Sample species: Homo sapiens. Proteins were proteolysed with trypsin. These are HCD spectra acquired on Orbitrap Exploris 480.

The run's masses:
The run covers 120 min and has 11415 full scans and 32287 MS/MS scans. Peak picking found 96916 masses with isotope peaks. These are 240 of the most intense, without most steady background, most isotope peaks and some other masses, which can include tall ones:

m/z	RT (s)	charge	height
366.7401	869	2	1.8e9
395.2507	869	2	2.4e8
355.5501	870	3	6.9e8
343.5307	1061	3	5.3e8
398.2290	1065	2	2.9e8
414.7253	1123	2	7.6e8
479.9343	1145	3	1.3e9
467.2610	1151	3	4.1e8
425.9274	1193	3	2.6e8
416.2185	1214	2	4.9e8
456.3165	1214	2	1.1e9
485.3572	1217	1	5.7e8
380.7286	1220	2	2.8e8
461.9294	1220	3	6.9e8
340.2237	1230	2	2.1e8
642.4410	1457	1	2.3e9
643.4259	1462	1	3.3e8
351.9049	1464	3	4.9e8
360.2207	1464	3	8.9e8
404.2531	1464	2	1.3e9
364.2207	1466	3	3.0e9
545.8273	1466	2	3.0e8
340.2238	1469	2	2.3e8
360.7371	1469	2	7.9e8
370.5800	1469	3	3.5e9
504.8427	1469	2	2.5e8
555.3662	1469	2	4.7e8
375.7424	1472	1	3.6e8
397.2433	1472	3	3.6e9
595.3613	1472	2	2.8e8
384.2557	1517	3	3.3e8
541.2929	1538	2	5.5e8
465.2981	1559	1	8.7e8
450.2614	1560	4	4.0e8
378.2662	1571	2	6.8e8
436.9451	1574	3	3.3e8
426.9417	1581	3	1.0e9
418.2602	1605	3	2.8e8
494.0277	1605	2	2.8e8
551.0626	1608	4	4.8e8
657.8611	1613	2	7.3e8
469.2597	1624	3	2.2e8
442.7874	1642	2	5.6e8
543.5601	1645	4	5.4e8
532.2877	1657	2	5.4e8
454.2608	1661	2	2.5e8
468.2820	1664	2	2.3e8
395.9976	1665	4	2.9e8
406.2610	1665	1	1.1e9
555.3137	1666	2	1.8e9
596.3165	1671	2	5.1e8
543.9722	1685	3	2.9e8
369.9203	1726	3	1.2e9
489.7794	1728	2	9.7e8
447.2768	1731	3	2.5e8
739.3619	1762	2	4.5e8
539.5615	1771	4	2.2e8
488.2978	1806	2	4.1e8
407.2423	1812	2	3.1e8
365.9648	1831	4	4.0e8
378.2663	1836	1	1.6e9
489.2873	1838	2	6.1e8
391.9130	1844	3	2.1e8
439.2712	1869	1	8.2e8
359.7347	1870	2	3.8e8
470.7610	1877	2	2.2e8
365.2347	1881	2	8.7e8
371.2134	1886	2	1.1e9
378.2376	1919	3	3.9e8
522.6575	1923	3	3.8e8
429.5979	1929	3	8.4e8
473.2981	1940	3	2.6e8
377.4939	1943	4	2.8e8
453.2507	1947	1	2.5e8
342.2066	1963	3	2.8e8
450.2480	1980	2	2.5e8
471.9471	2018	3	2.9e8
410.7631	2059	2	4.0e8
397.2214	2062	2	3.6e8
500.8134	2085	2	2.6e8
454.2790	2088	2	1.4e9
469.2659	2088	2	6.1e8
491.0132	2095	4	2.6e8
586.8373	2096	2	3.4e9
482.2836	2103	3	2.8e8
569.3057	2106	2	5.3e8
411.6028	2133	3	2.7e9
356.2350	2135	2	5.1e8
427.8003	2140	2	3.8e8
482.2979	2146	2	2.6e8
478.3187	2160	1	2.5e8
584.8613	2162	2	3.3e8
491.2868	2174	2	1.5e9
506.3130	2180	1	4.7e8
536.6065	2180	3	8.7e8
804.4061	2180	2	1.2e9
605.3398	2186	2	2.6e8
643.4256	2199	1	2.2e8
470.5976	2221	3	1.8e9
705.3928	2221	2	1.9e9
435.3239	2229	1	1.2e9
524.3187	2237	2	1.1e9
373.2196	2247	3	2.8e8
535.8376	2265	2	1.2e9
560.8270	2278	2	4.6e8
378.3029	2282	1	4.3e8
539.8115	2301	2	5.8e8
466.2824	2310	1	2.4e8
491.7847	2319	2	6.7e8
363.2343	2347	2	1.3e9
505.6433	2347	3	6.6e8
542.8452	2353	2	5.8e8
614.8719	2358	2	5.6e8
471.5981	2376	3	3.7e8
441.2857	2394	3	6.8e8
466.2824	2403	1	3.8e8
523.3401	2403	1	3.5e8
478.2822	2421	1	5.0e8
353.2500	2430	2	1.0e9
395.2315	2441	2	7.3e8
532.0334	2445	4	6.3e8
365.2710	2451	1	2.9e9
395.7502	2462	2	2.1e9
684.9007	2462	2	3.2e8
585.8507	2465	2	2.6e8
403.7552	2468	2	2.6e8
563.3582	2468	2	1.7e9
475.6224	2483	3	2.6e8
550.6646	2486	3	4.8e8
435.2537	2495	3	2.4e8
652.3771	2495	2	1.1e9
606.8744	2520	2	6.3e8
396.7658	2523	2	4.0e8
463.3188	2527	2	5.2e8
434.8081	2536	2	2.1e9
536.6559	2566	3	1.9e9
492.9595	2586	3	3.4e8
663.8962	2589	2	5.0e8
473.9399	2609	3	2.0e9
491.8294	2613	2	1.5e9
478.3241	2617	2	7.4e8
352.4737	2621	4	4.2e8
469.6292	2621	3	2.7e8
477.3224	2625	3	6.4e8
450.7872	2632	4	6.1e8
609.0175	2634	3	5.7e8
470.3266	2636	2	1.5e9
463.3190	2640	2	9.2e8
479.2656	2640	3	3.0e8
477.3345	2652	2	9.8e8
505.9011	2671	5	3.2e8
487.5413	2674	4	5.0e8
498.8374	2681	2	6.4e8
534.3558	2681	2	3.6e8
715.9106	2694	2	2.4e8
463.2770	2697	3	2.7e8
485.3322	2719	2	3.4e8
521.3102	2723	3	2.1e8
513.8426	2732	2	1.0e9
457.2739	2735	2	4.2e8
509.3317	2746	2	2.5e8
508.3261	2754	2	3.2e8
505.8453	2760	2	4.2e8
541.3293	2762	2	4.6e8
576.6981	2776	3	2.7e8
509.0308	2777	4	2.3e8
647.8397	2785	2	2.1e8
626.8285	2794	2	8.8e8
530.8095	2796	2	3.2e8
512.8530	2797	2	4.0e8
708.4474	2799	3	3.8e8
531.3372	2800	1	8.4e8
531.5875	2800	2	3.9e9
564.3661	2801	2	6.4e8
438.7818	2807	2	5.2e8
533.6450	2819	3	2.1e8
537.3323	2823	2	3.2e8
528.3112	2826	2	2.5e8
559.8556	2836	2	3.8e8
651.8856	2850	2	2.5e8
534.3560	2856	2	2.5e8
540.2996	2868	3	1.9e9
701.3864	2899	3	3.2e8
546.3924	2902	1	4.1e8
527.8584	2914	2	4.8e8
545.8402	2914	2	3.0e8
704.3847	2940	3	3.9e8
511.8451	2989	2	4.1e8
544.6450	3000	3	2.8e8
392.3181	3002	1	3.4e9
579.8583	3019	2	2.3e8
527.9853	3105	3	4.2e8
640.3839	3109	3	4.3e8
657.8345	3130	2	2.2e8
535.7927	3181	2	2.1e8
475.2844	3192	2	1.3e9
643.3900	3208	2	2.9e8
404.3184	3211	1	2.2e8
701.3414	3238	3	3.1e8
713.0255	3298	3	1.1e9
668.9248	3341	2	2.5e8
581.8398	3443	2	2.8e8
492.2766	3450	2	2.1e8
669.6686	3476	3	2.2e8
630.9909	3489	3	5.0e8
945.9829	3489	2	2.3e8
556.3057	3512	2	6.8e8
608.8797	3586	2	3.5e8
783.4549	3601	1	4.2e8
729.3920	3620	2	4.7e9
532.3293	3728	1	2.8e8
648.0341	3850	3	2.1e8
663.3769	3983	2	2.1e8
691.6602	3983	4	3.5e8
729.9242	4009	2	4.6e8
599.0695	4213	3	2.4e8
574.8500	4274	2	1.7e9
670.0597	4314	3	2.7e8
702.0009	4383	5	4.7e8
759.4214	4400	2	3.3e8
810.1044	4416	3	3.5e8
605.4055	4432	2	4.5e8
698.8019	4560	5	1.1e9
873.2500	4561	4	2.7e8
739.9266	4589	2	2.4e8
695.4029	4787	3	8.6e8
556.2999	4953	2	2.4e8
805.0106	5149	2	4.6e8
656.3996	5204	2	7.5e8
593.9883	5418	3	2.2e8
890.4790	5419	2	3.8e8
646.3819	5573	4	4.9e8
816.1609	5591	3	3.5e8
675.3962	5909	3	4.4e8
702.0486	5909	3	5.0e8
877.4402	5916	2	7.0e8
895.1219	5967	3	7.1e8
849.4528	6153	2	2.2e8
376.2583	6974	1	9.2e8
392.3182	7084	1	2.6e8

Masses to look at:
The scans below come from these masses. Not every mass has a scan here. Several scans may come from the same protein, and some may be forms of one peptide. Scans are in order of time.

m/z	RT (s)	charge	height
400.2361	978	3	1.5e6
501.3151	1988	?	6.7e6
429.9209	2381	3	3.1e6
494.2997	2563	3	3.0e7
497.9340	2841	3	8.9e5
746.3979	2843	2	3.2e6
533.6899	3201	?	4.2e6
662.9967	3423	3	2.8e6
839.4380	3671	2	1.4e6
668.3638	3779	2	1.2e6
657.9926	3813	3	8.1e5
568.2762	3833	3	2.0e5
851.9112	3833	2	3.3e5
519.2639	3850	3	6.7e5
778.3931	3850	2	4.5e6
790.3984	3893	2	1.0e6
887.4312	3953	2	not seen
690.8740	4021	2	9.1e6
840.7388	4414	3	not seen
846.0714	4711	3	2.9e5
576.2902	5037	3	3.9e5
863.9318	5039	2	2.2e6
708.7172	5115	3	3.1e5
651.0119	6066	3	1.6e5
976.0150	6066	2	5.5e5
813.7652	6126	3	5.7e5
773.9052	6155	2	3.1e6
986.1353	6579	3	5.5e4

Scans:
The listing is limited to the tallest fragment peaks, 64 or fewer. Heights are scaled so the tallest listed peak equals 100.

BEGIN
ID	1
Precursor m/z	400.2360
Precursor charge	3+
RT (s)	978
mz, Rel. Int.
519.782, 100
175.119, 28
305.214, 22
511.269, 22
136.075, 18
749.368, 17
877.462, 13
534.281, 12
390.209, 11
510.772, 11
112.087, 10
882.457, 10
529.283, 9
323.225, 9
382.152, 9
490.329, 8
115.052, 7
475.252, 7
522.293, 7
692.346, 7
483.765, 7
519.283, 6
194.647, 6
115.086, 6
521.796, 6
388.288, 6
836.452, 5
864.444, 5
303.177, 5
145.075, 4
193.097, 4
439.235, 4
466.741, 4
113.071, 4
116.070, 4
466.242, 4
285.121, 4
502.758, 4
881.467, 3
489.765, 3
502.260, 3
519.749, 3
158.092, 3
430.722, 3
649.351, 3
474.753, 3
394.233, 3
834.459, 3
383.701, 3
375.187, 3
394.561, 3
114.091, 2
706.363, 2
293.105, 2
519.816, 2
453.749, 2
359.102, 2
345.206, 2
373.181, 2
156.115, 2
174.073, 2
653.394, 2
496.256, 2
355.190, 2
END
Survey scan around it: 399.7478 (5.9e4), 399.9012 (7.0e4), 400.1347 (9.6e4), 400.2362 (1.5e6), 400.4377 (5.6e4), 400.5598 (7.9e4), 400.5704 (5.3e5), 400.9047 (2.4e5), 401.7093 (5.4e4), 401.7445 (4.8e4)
Fragment assignments:
175.119 y1 +R
303.177 y2 +Q
390.209 y3 +S
355.190 y5++ +YR
383.701 y6++ +G
490.329 b2 +K[+304.2071]G
653.394 b3 +Y
158.092 y1-NH3
373.181 y3-NH3
529.283 y4-NH3
692.346 y5-NH3
749.368 y6-NH3
375.187 y6-NH3++
394.233 precursor-H2O+++
394.561 precursor-NH3+++
112.087 imm. R-NH3
136.075 imm. Y
305.214 intact tag
Sequence: K[+304.2071]GYRSQR, 0.60 or [+304.2071]-KGYRSQR, 0.35
The site of the modification is ambiguous.
From: Vitronectin (VTN, P04004)

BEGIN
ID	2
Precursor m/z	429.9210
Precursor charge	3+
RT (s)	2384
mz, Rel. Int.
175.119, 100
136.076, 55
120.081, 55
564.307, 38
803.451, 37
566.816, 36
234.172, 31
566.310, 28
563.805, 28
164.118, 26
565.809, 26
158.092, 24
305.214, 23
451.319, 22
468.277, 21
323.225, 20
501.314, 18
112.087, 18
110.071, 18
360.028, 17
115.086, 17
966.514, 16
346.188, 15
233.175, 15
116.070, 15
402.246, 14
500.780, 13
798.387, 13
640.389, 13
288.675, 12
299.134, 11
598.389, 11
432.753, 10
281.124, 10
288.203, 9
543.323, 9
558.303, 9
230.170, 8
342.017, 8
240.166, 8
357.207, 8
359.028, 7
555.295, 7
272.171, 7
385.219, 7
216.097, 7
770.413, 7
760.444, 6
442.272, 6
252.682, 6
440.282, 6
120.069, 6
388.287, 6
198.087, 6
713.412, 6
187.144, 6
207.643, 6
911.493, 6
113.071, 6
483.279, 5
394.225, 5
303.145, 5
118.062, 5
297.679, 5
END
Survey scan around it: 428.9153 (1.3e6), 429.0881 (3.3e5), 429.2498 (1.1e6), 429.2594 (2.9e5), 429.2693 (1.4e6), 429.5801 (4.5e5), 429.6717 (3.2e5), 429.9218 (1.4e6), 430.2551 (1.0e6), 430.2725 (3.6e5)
Fragment assignments:
175.119 y1 +R
288.203 y2 +L
402.246 y3 +N
501.314 y4 +V
468.277 b1 +[+304.2071]-Y
394.225 b3++ +YR
500.780 b5++ +VN
158.092 y1-NH3
385.219 y3-NH3
640.389 y5-NH3
803.451 y6-NH3
770.413 b3-NH3
440.282 a1
112.087 imm. R-NH3
136.076 imm. Y
305.214 intact tag
Sequence: [+304.2071]-YYRVNLR, 0.98
From: Vitronectin (VTN, P04004)

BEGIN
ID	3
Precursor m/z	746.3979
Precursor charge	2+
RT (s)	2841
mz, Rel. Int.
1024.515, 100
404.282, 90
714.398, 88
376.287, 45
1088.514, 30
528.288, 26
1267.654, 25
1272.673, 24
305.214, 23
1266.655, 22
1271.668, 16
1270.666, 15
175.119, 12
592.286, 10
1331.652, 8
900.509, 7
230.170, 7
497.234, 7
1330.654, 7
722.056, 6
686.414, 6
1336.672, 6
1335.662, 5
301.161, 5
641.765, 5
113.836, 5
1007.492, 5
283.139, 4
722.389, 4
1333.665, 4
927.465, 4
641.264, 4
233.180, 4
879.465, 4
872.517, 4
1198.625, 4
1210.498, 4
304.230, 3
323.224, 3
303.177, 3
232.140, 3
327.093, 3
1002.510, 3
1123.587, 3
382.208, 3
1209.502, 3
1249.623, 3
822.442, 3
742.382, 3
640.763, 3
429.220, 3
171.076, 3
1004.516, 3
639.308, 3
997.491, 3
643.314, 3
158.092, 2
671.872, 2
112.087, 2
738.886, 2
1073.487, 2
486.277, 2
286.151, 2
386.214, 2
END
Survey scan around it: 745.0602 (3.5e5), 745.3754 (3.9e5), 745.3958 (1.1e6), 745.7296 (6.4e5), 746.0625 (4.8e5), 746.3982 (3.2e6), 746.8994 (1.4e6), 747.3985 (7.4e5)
Fragment assignments:
175.119 y1 +R
232.140 y2 +G
303.177 y3 +A
592.286 y6 +AAM[+15.9949]
1088.514 y11
404.282 b1 +[+304.2071]-V
686.414 b4 +PGQ
900.509 b6 +VD
158.092 y1-NH3
286.151 y3-NH3
386.214 y4-CH4SO
528.288 y6-CH4SO
643.314 y7-CH4SO
742.382 y8-CH4SO
927.465 y10-CH4SO
1024.515 y11-CH4SO
376.287 a1
872.517 a6
714.398 precursor-CH4SO++
283.139 internal PGQ
382.208 internal PGQV
497.234 internal PGQVD
112.087 imm. R-NH3
305.214 intact tag
Sequence: [+304.2071]-VPGQVDAAM[+15.9949]AGR, 0.99
From: Vitronectin (VTN, P04004)

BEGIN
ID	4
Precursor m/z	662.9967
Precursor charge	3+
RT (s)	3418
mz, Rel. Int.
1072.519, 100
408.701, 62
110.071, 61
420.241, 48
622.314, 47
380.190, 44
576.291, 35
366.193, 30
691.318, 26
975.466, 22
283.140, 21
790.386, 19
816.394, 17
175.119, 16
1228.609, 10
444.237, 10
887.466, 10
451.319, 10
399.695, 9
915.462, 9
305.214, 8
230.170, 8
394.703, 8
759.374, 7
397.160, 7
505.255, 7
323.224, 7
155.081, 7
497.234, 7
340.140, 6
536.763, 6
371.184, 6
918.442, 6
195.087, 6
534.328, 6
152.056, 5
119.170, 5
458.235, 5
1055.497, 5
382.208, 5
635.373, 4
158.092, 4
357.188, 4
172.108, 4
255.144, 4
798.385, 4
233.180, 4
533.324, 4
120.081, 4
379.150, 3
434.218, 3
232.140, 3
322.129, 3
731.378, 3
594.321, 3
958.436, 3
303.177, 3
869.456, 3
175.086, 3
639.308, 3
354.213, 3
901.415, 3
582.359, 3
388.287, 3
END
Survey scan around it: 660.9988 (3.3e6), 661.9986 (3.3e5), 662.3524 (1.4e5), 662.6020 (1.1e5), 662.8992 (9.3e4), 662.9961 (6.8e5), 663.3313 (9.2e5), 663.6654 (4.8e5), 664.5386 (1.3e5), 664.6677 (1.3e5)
Against scan 3, the neutral mass is about 495.19 Da heavier. Shared peaks include scan 3's y1, y2 and y3.
Fragment assignments:
175.119 y1 +R
232.140 y2 +G
303.177 y3 +A
434.218 y4 +M
505.255 y5 +A
576.291 y6 +A
691.318 y7 +D
790.386 y8 +V
918.442 y9 +Q
975.466 y10 +G
1072.519 y11 +P
536.763 y11++
1228.609 y13 +GV
420.241 b1 +[+304.2071]-D
622.314 b2 +W[+15.9949]
759.374 b3 +H
380.190 b3++
816.394 b4 +G
408.701 b4++
915.462 b5 +V
458.235 b5++
158.092 y1-NH3
901.415 y9-NH3
958.436 y10-NH3
1055.497 y11-NH3
371.184 b3-H2O++
798.385 b4-H2O
399.695 b4-H2O++
594.321 a2
731.378 a3
887.466 a5
155.081 internal PG
195.087 internal HG
283.140 internal PGQ
340.140 internal W[+15.9949]H
382.208 internal VPGQ
397.160 internal W[+15.9949]HG
497.234 internal PGQVD
110.071 imm. H
305.214 intact tag
Sequence: [+304.2071]-DW[+15.9949]HGVPGQVDAAMAGR, 0.75
From: Vitronectin (VTN, P04004), if the peptide is right

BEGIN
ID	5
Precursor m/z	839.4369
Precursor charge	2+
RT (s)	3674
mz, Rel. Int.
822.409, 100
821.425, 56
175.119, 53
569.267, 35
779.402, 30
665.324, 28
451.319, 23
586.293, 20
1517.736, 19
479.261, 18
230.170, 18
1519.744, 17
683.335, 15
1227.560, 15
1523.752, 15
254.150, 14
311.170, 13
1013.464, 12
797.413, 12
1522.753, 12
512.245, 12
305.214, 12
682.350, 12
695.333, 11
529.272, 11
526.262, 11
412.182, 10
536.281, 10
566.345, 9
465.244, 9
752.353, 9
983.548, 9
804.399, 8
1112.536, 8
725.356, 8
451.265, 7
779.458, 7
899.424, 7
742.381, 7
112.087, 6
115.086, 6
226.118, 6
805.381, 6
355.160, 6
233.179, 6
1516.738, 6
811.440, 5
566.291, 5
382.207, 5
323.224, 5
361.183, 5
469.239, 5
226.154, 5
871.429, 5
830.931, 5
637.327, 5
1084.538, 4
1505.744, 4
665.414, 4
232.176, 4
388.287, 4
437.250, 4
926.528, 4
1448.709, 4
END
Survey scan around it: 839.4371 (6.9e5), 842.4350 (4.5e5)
Fragment assignments:
451.319 y1 +K[+304.2071]
566.345 y2 +D
665.414 y3 +V
779.458 y4 +N
926.528 y5 +F
983.548 y6 +G
465.244 b1 +[+304.2071]-C[+57.0215]
566.291 b2 +T
695.333 b3 +E
752.353 b4 +G
899.424 b5 +F
1013.464 b6 +N
1112.536 b7 +V
1227.560 b8 +D
437.250 a1
871.429 a5
1084.538 a7
830.931 precursor-NH3++
305.214 intact tag
Sequence: [+304.2071]-C[+57.0215]TEGFNVDK[+304.2071], 0.99
From: Vitronectin (VTN, P04004)

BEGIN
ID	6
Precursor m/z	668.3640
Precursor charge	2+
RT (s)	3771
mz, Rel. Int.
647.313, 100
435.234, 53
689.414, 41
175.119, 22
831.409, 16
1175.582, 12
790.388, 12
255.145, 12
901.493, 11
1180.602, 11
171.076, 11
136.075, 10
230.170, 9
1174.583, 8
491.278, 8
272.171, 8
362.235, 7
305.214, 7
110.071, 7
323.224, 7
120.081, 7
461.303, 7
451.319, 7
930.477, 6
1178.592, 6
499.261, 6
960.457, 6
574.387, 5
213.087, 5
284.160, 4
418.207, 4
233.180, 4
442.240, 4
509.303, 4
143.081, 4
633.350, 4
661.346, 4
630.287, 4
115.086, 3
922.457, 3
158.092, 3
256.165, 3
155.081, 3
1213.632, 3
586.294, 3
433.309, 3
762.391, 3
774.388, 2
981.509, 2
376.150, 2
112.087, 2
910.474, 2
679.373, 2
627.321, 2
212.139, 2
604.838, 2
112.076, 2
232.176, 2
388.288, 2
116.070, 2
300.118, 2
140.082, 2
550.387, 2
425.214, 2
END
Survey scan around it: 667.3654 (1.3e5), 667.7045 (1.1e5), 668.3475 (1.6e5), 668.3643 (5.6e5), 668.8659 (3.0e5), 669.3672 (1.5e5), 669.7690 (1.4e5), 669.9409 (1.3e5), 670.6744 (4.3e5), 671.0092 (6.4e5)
Fragment assignments:
175.119 y1 +R
272.171 y2 +P
435.234 y3 +Y
647.313 y5 +PD
362.235 b1 +[+304.2071]-G
461.303 b2 +V
574.387 b3 +L
689.414 b4 +D
901.493 b6 +PD
158.092 y1-NH3
255.145 y2-NH3
418.207 y3-NH3
630.287 y5-NH3
433.309 a2
213.087 internal DP
376.150 internal PDY
112.087 imm. R-NH3
136.075 imm. Y
305.214 intact tag
Sequence: [+304.2071]-GVLDPDYPR, 0.99
From: Vitronectin (VTN, P04004)

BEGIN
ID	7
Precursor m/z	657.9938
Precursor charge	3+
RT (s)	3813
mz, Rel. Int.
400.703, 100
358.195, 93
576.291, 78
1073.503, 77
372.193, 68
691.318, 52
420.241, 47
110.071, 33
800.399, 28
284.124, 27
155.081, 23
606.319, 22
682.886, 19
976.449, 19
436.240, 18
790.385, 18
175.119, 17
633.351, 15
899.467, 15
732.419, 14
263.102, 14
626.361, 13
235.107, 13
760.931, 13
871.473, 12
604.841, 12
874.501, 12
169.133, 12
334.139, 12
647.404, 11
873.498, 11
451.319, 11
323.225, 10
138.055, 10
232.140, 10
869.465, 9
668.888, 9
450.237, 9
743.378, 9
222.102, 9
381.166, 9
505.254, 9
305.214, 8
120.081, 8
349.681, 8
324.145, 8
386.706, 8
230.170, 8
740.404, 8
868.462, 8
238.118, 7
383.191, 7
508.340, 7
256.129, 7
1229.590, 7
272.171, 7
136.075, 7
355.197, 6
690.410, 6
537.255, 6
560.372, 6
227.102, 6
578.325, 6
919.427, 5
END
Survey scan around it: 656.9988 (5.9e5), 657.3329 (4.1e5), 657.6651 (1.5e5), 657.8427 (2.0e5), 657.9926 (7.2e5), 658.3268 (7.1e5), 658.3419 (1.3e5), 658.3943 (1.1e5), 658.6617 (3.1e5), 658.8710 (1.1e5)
Fragment assignments:
175.119 y1 +R
232.140 y2 +G
505.254 y5 +AMA
576.291 y6 +A
691.318 y7 +D
790.385 y8 +V
919.427 y9 +Q[+0.9840]
976.449 y10 +G
1073.503 y11 +P
537.255 y11++
1229.590 y13 +GV
420.241 b1 +[+304.2071]-D
606.319 b2 +W
743.378 b3 +H
372.193 b3++
800.399 b4 +G
400.703 b4++
899.467 b5 +V
450.237 b5++
578.325 a2
871.473 a5
155.081 internal PG
284.124 internal PGQ[+0.9840]
324.145 internal WH
381.166 internal WHG
383.191 internal VPGQ[+0.9840]
110.071 imm. H
305.214 intact tag
Sequence: [+304.2071]-DWHGVPGQ[+0.9840]VDAAMAGR, 0.99
From: Vitronectin (VTN, P04004)

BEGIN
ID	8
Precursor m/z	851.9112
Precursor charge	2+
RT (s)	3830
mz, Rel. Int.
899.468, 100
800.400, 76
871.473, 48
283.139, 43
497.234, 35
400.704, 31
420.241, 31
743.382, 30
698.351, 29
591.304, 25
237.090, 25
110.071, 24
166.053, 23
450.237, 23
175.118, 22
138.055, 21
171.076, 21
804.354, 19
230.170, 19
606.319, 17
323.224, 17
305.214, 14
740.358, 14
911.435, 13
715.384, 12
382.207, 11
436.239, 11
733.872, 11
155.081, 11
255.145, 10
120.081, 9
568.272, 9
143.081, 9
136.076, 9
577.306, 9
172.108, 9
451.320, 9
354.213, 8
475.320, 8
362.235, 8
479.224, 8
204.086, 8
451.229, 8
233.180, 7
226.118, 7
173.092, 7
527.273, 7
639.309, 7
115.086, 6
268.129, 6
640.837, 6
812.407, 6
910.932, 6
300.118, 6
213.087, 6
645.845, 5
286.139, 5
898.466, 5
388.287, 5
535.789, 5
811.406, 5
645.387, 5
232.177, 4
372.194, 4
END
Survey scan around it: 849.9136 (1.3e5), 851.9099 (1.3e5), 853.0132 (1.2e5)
Relative to scan 7, this peptide measures about 269.15 Da lighter. The peaks in common include scan 7's b1, b2, b3, b4 and b5. Shifted by that mass: scan 7's y11 to 804.354 (y8 here).
Fragment assignments:
166.053 y1 +M[+15.9949]
237.090 y2 +A
804.354 y8
420.241 b1 +[+304.2071]-D
606.319 b2 +W
743.382 b3 +H
800.400 b4 +G
899.468 b5 +V
527.273 b7++ +PG
591.304 b8++ +Q
640.837 b9++ +V
698.351 b10++ +D
733.872 b11++ +A
173.092 y2-CH4SO
740.358 y8-CH4SO
715.384 a3
871.473 a5
115.086 internal AA-CO
143.081 internal AA
155.081 internal PG
283.139 internal PGQ
286.139 internal VDA
382.207 internal VPGQ
497.234 internal PGQVD
568.272 internal PGQVDA
110.071 imm. H
305.214 intact tag
Sequence: [+304.2071]-DWHGVPGQVDAAM[+15.9949], 0.99
From: Vitronectin (VTN, P04004)

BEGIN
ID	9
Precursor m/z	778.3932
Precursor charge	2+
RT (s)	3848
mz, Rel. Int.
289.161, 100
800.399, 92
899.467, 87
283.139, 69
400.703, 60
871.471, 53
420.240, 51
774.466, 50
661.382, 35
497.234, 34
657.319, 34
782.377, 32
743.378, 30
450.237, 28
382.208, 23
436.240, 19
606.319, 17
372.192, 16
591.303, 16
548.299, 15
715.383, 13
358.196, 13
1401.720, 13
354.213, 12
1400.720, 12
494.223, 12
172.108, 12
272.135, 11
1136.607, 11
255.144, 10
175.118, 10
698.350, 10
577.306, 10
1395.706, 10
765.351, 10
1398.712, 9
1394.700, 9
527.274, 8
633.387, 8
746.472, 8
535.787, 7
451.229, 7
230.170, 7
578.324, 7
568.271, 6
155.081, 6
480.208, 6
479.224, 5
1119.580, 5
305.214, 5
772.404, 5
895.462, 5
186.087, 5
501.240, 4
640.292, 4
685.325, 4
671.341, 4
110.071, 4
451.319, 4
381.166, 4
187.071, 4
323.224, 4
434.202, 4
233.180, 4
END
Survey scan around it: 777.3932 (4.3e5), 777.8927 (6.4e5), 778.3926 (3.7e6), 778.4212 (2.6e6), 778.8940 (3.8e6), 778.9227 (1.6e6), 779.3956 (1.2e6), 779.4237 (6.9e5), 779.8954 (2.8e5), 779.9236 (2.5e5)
Against scan 8, the neutral mass is about 147.04 Da lighter. Shared peaks include that scan's b1, b2, b3, b4, b5, b7++, b8++ and b10++. Shifted by that mass: that scan's y8 to 657.319 (y7 here).
Fragment assignments:
657.319 y7
420.240 b1 +[+304.2071]-D
606.319 b2 +W
743.378 b3 +H
800.399 b4 +G
899.467 b5 +V
527.274 b7++ +PG
591.303 b8++ +Q
1395.706 b10 +VD
698.350 b10++
640.292 y7-NH3
578.324 a2
715.383 a3
772.404 a4
871.471 a5
283.139 internal PGQ
381.166 internal WHG
382.208 internal VPGQ
497.234 internal PGQVD
568.271 internal PGQVDA
110.071 imm. H
305.214 intact tag
Sequence: [+304.2071]-DWHGVPGQVDAA, 0.99
From: Vitronectin (VTN, P04004)

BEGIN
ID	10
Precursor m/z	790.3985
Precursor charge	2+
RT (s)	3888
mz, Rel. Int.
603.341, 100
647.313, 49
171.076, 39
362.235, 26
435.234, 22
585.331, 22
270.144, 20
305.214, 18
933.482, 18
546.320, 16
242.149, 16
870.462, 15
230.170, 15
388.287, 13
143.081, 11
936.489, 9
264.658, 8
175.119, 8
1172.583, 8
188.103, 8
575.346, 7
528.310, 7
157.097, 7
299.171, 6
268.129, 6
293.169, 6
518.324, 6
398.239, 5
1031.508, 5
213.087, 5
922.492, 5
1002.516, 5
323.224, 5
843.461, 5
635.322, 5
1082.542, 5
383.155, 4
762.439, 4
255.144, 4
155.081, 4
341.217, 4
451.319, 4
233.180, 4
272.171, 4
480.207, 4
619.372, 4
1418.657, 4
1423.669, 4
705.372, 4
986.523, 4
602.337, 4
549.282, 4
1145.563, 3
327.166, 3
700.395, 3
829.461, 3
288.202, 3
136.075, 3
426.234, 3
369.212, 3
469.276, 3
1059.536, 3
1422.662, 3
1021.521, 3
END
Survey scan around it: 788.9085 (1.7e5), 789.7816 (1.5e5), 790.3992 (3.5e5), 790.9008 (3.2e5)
Against scan 6, the neutral mass is about 244.07 Da heavier. Recurring here: scan 6's y1, y2, y3 and y5. Shifted by that mass: that scan's b2 to 705.372 (b4 here), b4 to 933.482 (b6 here), b6 to 1145.563 (b8 here).
Fragment assignments:
175.119 y1 +R
272.171 y2 +P
435.234 y3 +Y
647.313 y5 +PD
1031.508 y9
549.282 b2 +[+304.2071]-ED
705.372 b4 +GV
933.482 b6 +LD
1145.563 b8 +PD
255.144 y2-NH3
136.075 imm. Y
305.214 intact tag
Sequence: [+304.2071]-EDGVLDPDYPR, 0.99
From: Vitronectin (VTN, P04004)

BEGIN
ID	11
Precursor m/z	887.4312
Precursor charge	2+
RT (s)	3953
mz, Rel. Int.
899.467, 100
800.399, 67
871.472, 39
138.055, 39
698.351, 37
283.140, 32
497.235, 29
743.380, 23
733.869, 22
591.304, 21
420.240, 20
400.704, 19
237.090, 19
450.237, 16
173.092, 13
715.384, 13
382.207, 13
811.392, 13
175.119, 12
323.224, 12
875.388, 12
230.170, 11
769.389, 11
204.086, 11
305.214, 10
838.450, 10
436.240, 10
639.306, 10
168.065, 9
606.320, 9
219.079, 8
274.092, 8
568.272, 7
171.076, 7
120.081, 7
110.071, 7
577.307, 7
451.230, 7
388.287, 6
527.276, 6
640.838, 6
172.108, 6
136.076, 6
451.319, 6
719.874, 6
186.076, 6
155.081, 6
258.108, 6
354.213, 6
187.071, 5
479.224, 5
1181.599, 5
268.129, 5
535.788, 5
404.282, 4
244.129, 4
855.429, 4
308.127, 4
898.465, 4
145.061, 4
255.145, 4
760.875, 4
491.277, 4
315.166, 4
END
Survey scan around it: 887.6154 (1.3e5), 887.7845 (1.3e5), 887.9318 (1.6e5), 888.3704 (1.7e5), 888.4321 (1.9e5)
Against scan 8, this peptide measures about 71.04 Da heavier. Recurring here: that scan's b3, b4, b5, b7++, b8++, b9++, b10++ and b11++. Moved by the same mass: that scan's y1 to 237.090 (y2 here), y2 to 308.127 (y3 here), y8 to 875.388 (y9 here).
Fragment assignments:
237.090 y2 +M[+15.9949]A
308.127 y3 +A
875.388 y9
420.240 b1 +[+304.2071]-D
606.320 b2 +W
743.380 b3 +H
800.399 b4 +G
899.467 b5 +V
527.276 b7++ +PG
1181.599 b8 +Q
591.304 b8++
640.838 b9++ +V
698.351 b10++ +D
733.869 b11++ +A
769.389 b12++ +A
173.092 y2-CH4SO
219.079 y2-H2O
244.129 y3-CH4SO
315.166 y4-CH4SO
811.392 y9-CH4SO
760.875 b12-NH3++
715.384 a3
871.472 a5
855.429 precursor-CH4SO++
155.081 internal PG
187.071 internal DA
258.108 internal DAA
283.140 internal PGQ
382.207 internal VPGQ
497.235 internal PGQVD
568.272 internal PGQVDA
110.071 imm. H
305.214 intact tag
Sequence: [+304.2071]-DWHGVPGQVDAAM[+15.9949]A, 0.99
From: Vitronectin (VTN, P04004)

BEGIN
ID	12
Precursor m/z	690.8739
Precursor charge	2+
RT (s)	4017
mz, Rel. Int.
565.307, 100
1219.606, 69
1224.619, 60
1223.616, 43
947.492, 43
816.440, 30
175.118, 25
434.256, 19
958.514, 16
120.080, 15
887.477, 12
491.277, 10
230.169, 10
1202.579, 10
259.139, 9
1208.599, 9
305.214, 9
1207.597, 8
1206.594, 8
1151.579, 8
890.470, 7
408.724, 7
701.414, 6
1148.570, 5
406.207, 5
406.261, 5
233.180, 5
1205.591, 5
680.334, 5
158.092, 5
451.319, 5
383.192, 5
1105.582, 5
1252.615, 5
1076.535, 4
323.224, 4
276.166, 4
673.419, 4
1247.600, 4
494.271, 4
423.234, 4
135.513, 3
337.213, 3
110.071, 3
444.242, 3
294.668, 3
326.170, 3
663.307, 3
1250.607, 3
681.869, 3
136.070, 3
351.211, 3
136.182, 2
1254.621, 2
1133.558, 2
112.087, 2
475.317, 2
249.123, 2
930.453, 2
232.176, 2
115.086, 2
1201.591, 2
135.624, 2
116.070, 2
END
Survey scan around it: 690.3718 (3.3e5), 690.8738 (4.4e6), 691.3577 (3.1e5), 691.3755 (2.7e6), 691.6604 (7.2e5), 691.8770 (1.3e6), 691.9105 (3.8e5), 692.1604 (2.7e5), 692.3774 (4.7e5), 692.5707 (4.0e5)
Fragment assignments:
175.118 y1 +R
276.166 y2 +T
423.234 y3 +F
494.271 y4 +A
565.307 y5 +A
680.334 y6 +D
890.470 y8 +PI
947.492 y9 +G
434.256 b1 +[+304.2071]-E
491.277 b2 +G
701.414 b4 +PI
816.440 b5 +D
887.477 b6 +A
958.514 b7 +A
1105.582 b8 +F
158.092 y1-NH3
259.139 y2-NH3
406.207 y3-NH3
663.307 y6-NH3
406.261 a1
673.419 a4
681.869 precursor-H2O++
249.123 internal FT
326.170 internal PID
383.192 internal GPID
112.087 imm. R-NH3
120.080 imm. F
305.214 intact tag
Sequence: [+304.2071]-EGPIDAAFTR, 0.99
From: Vitronectin (VTN, P04004)

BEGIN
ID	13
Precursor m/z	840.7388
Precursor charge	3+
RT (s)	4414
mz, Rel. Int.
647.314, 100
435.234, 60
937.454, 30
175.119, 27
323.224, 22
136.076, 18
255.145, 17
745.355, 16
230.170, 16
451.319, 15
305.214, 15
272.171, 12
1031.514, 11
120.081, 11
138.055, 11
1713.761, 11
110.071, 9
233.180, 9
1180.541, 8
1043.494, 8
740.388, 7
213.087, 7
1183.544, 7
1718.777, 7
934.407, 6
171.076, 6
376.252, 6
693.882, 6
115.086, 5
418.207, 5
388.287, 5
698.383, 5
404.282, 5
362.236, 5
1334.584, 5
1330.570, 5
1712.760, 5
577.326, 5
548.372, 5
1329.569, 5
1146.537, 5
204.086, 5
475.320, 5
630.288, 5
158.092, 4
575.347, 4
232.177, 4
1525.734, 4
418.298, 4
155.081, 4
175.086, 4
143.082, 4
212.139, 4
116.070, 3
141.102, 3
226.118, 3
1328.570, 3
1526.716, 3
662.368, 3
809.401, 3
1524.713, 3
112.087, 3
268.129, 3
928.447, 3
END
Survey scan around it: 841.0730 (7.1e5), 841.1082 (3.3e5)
Compared with scan 10, the neutral mass is about 940.41 Da heavier. The peaks in common include that scan's y1, y2, y3, y5 and y9.
Fragment assignments:
175.119 y1 +R
272.171 y2 +P
435.234 y3 +Y
647.314 y5 +PD
1031.514 y9
1146.537 y10 +D
362.236 b1 +[+304.2071]-G
577.326 b3 +SQ
740.388 b4 +Y
745.355 b9++
937.454 b13++
1043.494 b15++ +PD
158.092 y1-NH3
255.145 y2-NH3
418.207 y3-NH3
630.288 y5-NH3
928.447 b13-H2O++
213.087 internal DP
112.087 imm. R-NH3
120.081 imm. F
136.076 imm. Y
305.214 intact tag
Sequence: [+304.2071]-GSQYW[+15.9949]RFEDGVLDPDYPR, 0.70
From: Vitronectin (VTN, P04004), if the peptide is right

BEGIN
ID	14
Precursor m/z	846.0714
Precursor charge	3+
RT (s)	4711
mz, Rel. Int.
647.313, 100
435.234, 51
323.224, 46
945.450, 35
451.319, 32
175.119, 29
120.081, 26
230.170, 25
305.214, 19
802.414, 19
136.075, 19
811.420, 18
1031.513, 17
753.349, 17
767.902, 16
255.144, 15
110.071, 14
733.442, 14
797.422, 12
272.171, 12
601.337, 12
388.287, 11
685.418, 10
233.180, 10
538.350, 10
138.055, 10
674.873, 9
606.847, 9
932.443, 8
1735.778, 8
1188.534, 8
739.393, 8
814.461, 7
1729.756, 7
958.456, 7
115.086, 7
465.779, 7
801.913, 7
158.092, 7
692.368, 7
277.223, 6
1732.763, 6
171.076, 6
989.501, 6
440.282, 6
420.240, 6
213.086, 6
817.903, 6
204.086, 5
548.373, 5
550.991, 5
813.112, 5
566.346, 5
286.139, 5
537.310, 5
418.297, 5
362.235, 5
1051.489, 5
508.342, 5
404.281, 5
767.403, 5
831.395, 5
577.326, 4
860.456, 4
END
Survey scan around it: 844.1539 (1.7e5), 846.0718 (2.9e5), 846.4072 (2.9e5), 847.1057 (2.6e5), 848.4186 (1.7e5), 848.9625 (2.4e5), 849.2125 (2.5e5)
Compared with scan 10, the neutral mass is about 956.41 Da heavier. Recurring here: scan 10's y1, y2, y3, y5 and y9.
Fragment assignments:
175.119 y1 +R
272.171 y2 +P
435.234 y3 +Y
647.313 y5 +PD
1031.513 y9
362.235 b1 +[+304.2071]-G
577.326 b3 +SQ
958.456 b5 +YW[+31.9898]
753.349 b9++
831.395 b11++ +GV
945.450 b13++ +LD
1051.489 b15++ +PD
158.092 y1-NH3
255.144 y2-NH3
213.086 internal DP
120.081 imm. F
136.075 imm. Y
305.214 intact tag
Sequence: [+304.2071]-GSQYW[+31.9898]RFEDGVLDPDYPR, 0.85
From: Vitronectin (VTN, P04004)

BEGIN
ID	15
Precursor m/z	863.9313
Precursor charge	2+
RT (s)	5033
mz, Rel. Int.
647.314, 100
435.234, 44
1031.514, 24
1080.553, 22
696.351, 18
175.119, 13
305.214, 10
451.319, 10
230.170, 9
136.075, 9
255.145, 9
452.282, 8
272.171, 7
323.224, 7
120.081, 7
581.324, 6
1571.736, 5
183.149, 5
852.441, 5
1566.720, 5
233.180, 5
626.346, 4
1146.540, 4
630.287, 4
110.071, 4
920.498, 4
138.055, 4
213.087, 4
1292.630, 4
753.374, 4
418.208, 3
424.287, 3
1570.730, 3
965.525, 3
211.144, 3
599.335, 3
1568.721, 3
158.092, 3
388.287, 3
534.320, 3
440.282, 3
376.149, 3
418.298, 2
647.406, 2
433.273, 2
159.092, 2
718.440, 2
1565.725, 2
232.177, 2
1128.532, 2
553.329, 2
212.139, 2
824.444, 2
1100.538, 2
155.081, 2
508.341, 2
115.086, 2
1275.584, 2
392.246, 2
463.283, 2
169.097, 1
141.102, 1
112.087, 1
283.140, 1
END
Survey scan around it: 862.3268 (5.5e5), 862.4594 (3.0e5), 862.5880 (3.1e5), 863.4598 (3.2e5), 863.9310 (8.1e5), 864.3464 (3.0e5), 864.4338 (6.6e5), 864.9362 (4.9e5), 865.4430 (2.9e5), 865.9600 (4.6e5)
Compared with scan 10, the neutral mass is about 147.07 Da heavier. Recurring here: scan 10's y1, y2, y3, y5 and y9. Moved by the same mass: that scan's b2 to 696.351 (b3 here), b4 to 852.441 (b5 here), b6 to 1080.553 (b7 here), b8 to 1292.630 (b9 here).
Fragment assignments:
175.119 y1 +R
272.171 y2 +P
435.234 y3 +Y
647.314 y5 +PD
1031.514 y9
1146.540 y10 +D
1275.584 y11 +E
452.282 b1 +[+304.2071]-F
581.324 b2 +E
696.351 b3 +D
753.374 b4 +G
852.441 b5 +V
965.525 b6 +L
1080.553 b7 +D
1292.630 b9 +PD
158.092 y1-NH3
255.145 y2-NH3
418.208 y3-NH3
630.287 y5-NH3
1128.532 y10-H2O
424.287 a1
553.329 a2
824.444 a5
213.087 internal DP
376.149 internal PDY
112.087 imm. R-NH3
120.081 imm. F
136.075 imm. Y
305.214 intact tag
Sequence: [+304.2071]-FEDGVLDPDYPR, 0.99
From: Vitronectin (VTN, P04004)

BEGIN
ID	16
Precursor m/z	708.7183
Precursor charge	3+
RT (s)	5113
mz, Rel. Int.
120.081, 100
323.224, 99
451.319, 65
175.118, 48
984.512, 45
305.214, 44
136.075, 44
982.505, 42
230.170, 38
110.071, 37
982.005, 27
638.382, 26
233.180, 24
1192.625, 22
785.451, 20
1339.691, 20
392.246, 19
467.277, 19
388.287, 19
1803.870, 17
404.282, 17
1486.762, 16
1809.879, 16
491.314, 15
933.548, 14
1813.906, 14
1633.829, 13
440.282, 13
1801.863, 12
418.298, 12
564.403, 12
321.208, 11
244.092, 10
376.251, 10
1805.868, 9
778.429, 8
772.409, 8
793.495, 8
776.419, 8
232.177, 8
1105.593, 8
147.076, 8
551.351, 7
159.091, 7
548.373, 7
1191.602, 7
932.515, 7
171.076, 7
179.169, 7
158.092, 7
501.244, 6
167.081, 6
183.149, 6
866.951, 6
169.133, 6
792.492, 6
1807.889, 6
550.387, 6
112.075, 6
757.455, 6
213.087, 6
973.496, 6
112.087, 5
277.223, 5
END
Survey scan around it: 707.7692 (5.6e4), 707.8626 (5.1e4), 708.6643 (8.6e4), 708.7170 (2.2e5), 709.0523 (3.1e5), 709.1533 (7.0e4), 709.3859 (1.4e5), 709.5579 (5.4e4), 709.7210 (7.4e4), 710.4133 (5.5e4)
Fragment assignments:
175.118 y1 +R
501.244 y3 +YY
933.548 y4 +K[+304.2071]
467.277 y4++
1105.593 y6 +GD
1192.625 y7 +S
1339.691 y8 +F
1486.762 y9 +F
1633.829 y10 +F
866.951 y11++ +V
392.246 b1 +[+304.2071]-S
491.314 b2 +V
638.382 b3 +F
785.451 b4 +F
932.515 b5 +F
1191.602 b8 +SGD
158.092 y1-NH3
757.455 a4
112.087 imm. R-NH3
120.081 imm. F
136.075 imm. Y
305.214 intact tag
Sequence: [+304.2071]-SVFFFSGDK[+304.2071]YYR, 0.99
From: Vitronectin (VTN, P04004)

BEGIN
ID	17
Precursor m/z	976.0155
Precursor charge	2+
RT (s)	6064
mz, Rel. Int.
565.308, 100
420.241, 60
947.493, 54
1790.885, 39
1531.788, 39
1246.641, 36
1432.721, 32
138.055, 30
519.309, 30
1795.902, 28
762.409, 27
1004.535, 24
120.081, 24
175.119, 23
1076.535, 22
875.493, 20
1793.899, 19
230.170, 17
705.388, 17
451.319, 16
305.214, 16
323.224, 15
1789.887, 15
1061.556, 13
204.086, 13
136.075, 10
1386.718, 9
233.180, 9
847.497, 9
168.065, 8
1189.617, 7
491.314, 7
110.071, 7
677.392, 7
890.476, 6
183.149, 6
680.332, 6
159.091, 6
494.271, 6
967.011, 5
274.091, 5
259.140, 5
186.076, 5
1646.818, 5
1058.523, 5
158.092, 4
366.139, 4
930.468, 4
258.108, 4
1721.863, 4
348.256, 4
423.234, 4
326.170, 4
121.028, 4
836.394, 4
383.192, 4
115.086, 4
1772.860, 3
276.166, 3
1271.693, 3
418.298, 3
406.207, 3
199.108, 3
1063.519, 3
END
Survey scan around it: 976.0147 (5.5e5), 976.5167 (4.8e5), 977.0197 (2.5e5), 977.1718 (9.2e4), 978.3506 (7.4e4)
Relative to scan 12, the neutral mass is about 570.28 Da heavier. The peaks in common include that scan's y1, y2, y3, y4, y5, y6, y8 and y9. Moved by the same mass: scan 12's b1 to 1004.535 (b6 here), b2 to 1061.556 (b7 here), b4 to 1271.693 (b9 here), b5 to 1386.718 (b10 here).
Fragment assignments:
175.119 y1 +R
276.166 y2 +T
423.234 y3 +F
494.271 y4 +A
565.308 y5 +A
680.332 y6 +D
890.476 y8 +PI
947.493 y9 +G
1076.535 y10 +E
1189.617 y11 +I
1246.641 y12 +G
1432.721 y13 +W
1531.788 y14 +V
420.241 b1 +[+304.2071]-D
519.309 b2 +V
705.388 b3 +W
762.409 b4 +G
875.493 b5 +I
1004.535 b6 +E
1061.556 b7 +G
1271.693 b9 +PI
1386.718 b10 +D
158.092 y1-NH3
259.140 y2-NH3
406.207 y3-NH3
930.468 y9-NH3
1058.523 y10-H2O
491.314 a2
677.392 a3
847.497 a5
967.011 precursor-H2O++
258.108 internal DAA
326.170 internal PID
383.192 internal GPID
120.081 imm. F
159.091 imm. W
305.214 intact tag
Sequence: [+304.2071]-DVWGIEGPIDAAFTR, 0.99
From: Vitronectin (VTN, P04004)

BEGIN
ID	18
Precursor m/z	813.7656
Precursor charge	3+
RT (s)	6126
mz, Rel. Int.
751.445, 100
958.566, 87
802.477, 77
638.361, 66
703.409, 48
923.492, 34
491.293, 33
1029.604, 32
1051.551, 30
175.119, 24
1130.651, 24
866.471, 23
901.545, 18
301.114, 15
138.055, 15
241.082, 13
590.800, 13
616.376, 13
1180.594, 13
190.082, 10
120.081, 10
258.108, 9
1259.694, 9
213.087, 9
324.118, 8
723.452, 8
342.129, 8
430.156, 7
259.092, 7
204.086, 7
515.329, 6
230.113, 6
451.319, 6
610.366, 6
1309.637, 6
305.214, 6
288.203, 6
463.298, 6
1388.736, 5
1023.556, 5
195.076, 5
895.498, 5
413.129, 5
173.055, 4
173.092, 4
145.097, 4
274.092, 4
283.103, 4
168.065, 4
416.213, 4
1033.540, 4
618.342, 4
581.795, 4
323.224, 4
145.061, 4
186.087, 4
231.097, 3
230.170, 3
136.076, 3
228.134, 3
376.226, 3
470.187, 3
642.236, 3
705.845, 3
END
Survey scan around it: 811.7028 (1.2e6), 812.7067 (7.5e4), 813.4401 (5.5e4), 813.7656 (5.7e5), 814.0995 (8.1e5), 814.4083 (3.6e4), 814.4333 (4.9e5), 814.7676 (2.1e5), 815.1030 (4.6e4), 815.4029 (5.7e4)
Fragment assignments:
175.119 y1 +R
288.203 y2 +I
515.329 y4 +NL
616.376 y5 +T
703.409 y6 +S
802.477 y7 +V
901.545 y8 +V
958.566 y9 +G
1029.604 y10 +A
1130.651 y11 +T
1259.694 y12 +E
1388.736 y13 +E
491.293 b1 +[+304.2071]-W
638.361 b2 +F
751.445 b3 +L
866.471 b4 +N[+0.9840]
923.492 b5 +G
1051.551 b6 +Q
1180.594 b7 +E
1309.637 b8 +E
1033.540 b6-H2O
463.298 a1
610.366 a2
723.452 a3
895.498 a5
1023.556 a6
145.061 internal N[+0.9840]G-CO
145.097 internal TA-CO
173.055 internal N[+0.9840]G
173.092 internal TA
186.087 internal GQ
213.087 internal ET-H2O
228.134 internal NL
230.113 internal TAG
231.097 internal ET
241.082 internal EE-H2O
258.108 internal QE
259.092 internal EE
301.114 internal N[+0.9840]GQ
416.213 internal STNL
430.156 internal N[+0.9840]GQE
120.081 imm. F
305.214 intact tag
Sequence: [+304.2071]-WFLN[+0.9840]GQEETAGVVSTNLIR, 0.99
From: HLA class II histocompatibility antigen, DP beta 1 chain (HLA-DPB1, P04440)

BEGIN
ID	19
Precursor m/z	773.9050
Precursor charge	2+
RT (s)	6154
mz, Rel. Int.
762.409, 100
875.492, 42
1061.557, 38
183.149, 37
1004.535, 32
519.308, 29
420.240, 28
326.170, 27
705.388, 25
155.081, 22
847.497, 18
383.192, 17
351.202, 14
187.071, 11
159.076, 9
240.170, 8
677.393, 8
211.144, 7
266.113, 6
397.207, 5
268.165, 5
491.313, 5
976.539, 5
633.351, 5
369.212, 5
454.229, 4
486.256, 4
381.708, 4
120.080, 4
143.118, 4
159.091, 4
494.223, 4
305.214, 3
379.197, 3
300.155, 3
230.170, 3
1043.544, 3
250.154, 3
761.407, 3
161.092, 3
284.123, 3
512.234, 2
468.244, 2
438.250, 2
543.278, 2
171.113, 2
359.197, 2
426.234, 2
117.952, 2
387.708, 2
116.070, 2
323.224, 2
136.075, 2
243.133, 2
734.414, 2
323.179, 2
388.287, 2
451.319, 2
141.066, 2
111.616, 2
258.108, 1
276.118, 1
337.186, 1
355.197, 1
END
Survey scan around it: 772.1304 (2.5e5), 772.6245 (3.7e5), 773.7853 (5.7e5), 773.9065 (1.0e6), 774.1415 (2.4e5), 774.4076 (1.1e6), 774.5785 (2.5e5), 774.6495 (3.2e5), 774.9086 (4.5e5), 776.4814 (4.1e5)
Relative to scan 17, this peptide measures about 404.22 Da lighter. The peaks in common include scan 17's b1, b2, b3, b4, b5, b6 and b7. Moved by the same mass: scan 17's y5 to 161.092 (y2 here), y6 to 276.118 (y3 here), y8 to 486.256 (y5 here), y9 to 543.278 (y6 here).
Fragment assignments:
161.092 y2 +AA
276.118 y3 +D
486.256 y5 +PI
543.278 y6 +G
420.240 b1 +[+304.2071]-D
519.308 b2 +V
705.388 b3 +W
762.409 b4 +G
875.492 b5 +I
1004.535 b6 +E
1061.557 b7 +G
258.108 y3-H2O
468.244 y5-H2O
1043.544 b7-H2O
491.313 a2
677.393 a3
734.414 a4
847.497 a5
976.539 a6
143.118 internal GI-CO
155.081 internal GP
159.076 internal EG-CO
171.113 internal GI
183.149 internal PI-CO
187.071 internal EG
211.144 internal PI
243.133 internal IE
266.113 internal EGP-H2O
268.165 internal GPI
284.123 internal EGP
300.155 internal GIE
326.170 internal PID
383.192 internal GPID
397.207 internal IEGP
159.091 imm. W
305.214 intact tag
Sequence: [+304.2071]-DVWGIEGPIDAA, 0.99
From: Vitronectin (VTN, P04004)

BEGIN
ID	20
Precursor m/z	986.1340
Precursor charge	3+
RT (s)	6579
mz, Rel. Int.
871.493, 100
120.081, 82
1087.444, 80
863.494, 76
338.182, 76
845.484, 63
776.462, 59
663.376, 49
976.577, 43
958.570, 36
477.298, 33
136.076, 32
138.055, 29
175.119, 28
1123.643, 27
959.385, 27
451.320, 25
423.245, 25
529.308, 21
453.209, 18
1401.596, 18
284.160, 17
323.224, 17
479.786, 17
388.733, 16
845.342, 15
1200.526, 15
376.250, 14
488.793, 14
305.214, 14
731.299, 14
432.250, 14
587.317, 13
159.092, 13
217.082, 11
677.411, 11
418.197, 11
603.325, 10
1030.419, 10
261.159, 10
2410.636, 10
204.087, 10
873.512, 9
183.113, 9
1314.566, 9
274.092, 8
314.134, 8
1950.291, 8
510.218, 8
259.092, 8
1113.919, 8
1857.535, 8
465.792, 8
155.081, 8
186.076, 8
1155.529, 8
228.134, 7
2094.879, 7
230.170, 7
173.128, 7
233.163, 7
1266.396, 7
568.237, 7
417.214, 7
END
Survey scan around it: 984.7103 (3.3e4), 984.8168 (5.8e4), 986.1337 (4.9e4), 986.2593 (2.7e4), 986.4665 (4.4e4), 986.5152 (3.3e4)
Fragment assignments:
175.119 y1 +R
338.182 y2 +Y
453.209 y3 +D
568.237 y4 +D
731.299 y5 +Y
845.342 y6 +N
959.385 y7 +N
1030.419 y8 +A
1087.444 y9 +G
1200.526 y10 +L
1314.566 y11 +N
1401.596 y12 +S
376.250 b1 +[+304.2071]-A
477.298 b2 +T
663.376 b3 +W
776.462 b4 +L
863.494 b5 +S
976.577 b6 +L
1123.643 b7 +F
845.484 b5-H2O
958.570 b6-H2O
217.082 internal SE
228.134 internal NL
233.163 internal LF-CO
259.092 internal EE
261.159 internal LF
120.081 imm. F
136.076 imm. Y
159.092 imm. W
305.214 intact tag
Sequence: [+304.2071]-ATWLSLFSSEESNLGANNYDDYR, 0.99
From: Vitronectin (VTN, P04004)

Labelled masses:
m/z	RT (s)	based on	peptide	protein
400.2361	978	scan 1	K[+304.2071]GYRSQR (site uncertain)	VTN
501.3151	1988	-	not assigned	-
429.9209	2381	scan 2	[+304.2071]-YYRVNLR	VTN
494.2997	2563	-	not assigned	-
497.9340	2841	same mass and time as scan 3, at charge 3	[+304.2071]-VPGQVDAAM[+15.9949]AGR	VTN
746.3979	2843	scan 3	[+304.2071]-VPGQVDAAM[+15.9949]AGR	VTN
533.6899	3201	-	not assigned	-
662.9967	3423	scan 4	[+304.2071]-DW[+15.9949]HGVPGQVDAAMAGR (uncertain)	VTN, if the peptide is right
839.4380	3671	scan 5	[+304.2071]-C[+57.0215]TEGFNVDK[+304.2071]	VTN
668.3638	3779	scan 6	[+304.2071]-GVLDPDYPR	VTN
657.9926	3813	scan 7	[+304.2071]-DWHGVPGQ[+0.9840]VDAAMAGR	VTN
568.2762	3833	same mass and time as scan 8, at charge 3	[+304.2071]-DWHGVPGQVDAAM[+15.9949]	VTN
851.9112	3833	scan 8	[+304.2071]-DWHGVPGQVDAAM[+15.9949]	VTN
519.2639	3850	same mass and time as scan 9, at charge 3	[+304.2071]-DWHGVPGQVDAA	VTN
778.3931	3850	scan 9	[+304.2071]-DWHGVPGQVDAA	VTN
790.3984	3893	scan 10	[+304.2071]-EDGVLDPDYPR	VTN
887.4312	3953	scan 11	[+304.2071]-DWHGVPGQVDAAM[+15.9949]A	VTN
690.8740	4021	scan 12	[+304.2071]-EGPIDAAFTR	VTN
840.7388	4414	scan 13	[+304.2071]-GSQYW[+15.9949]RFEDGVLDPDYPR (uncertain)	VTN, if the peptide is right
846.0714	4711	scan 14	[+304.2071]-GSQYW[+31.9898]RFEDGVLDPDYPR	VTN
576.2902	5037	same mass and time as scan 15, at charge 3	[+304.2071]-FEDGVLDPDYPR	VTN
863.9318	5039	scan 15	[+304.2071]-FEDGVLDPDYPR	VTN
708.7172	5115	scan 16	[+304.2071]-SVFFFSGDK[+304.2071]YYR	VTN
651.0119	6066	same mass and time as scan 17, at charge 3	[+304.2071]-DVWGIEGPIDAAFTR	VTN
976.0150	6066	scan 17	[+304.2071]-DVWGIEGPIDAAFTR	VTN
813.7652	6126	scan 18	[+304.2071]-WFLN[+0.9840]GQEETAGVVSTNLIR	HLA-DPB1
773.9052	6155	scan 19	[+304.2071]-DVWGIEGPIDAA	VTN
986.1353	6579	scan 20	[+304.2071]-ATWLSLFSSEESNLGANNYDDYR	VTN

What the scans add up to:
- Scans 1, 2, 3, 5, 6, 7, 8, 9, 10, 11, 12, 14, 15, 16, 17, 19 and 20: 17 peptides of Vitronectin (VTN, P04004). These scans cover residues 28-36, 198-212, 224-241, 338-353, 377-383, 399-421 and 435-450 of its 478 residues. Scans 4 and 13 may belong here too.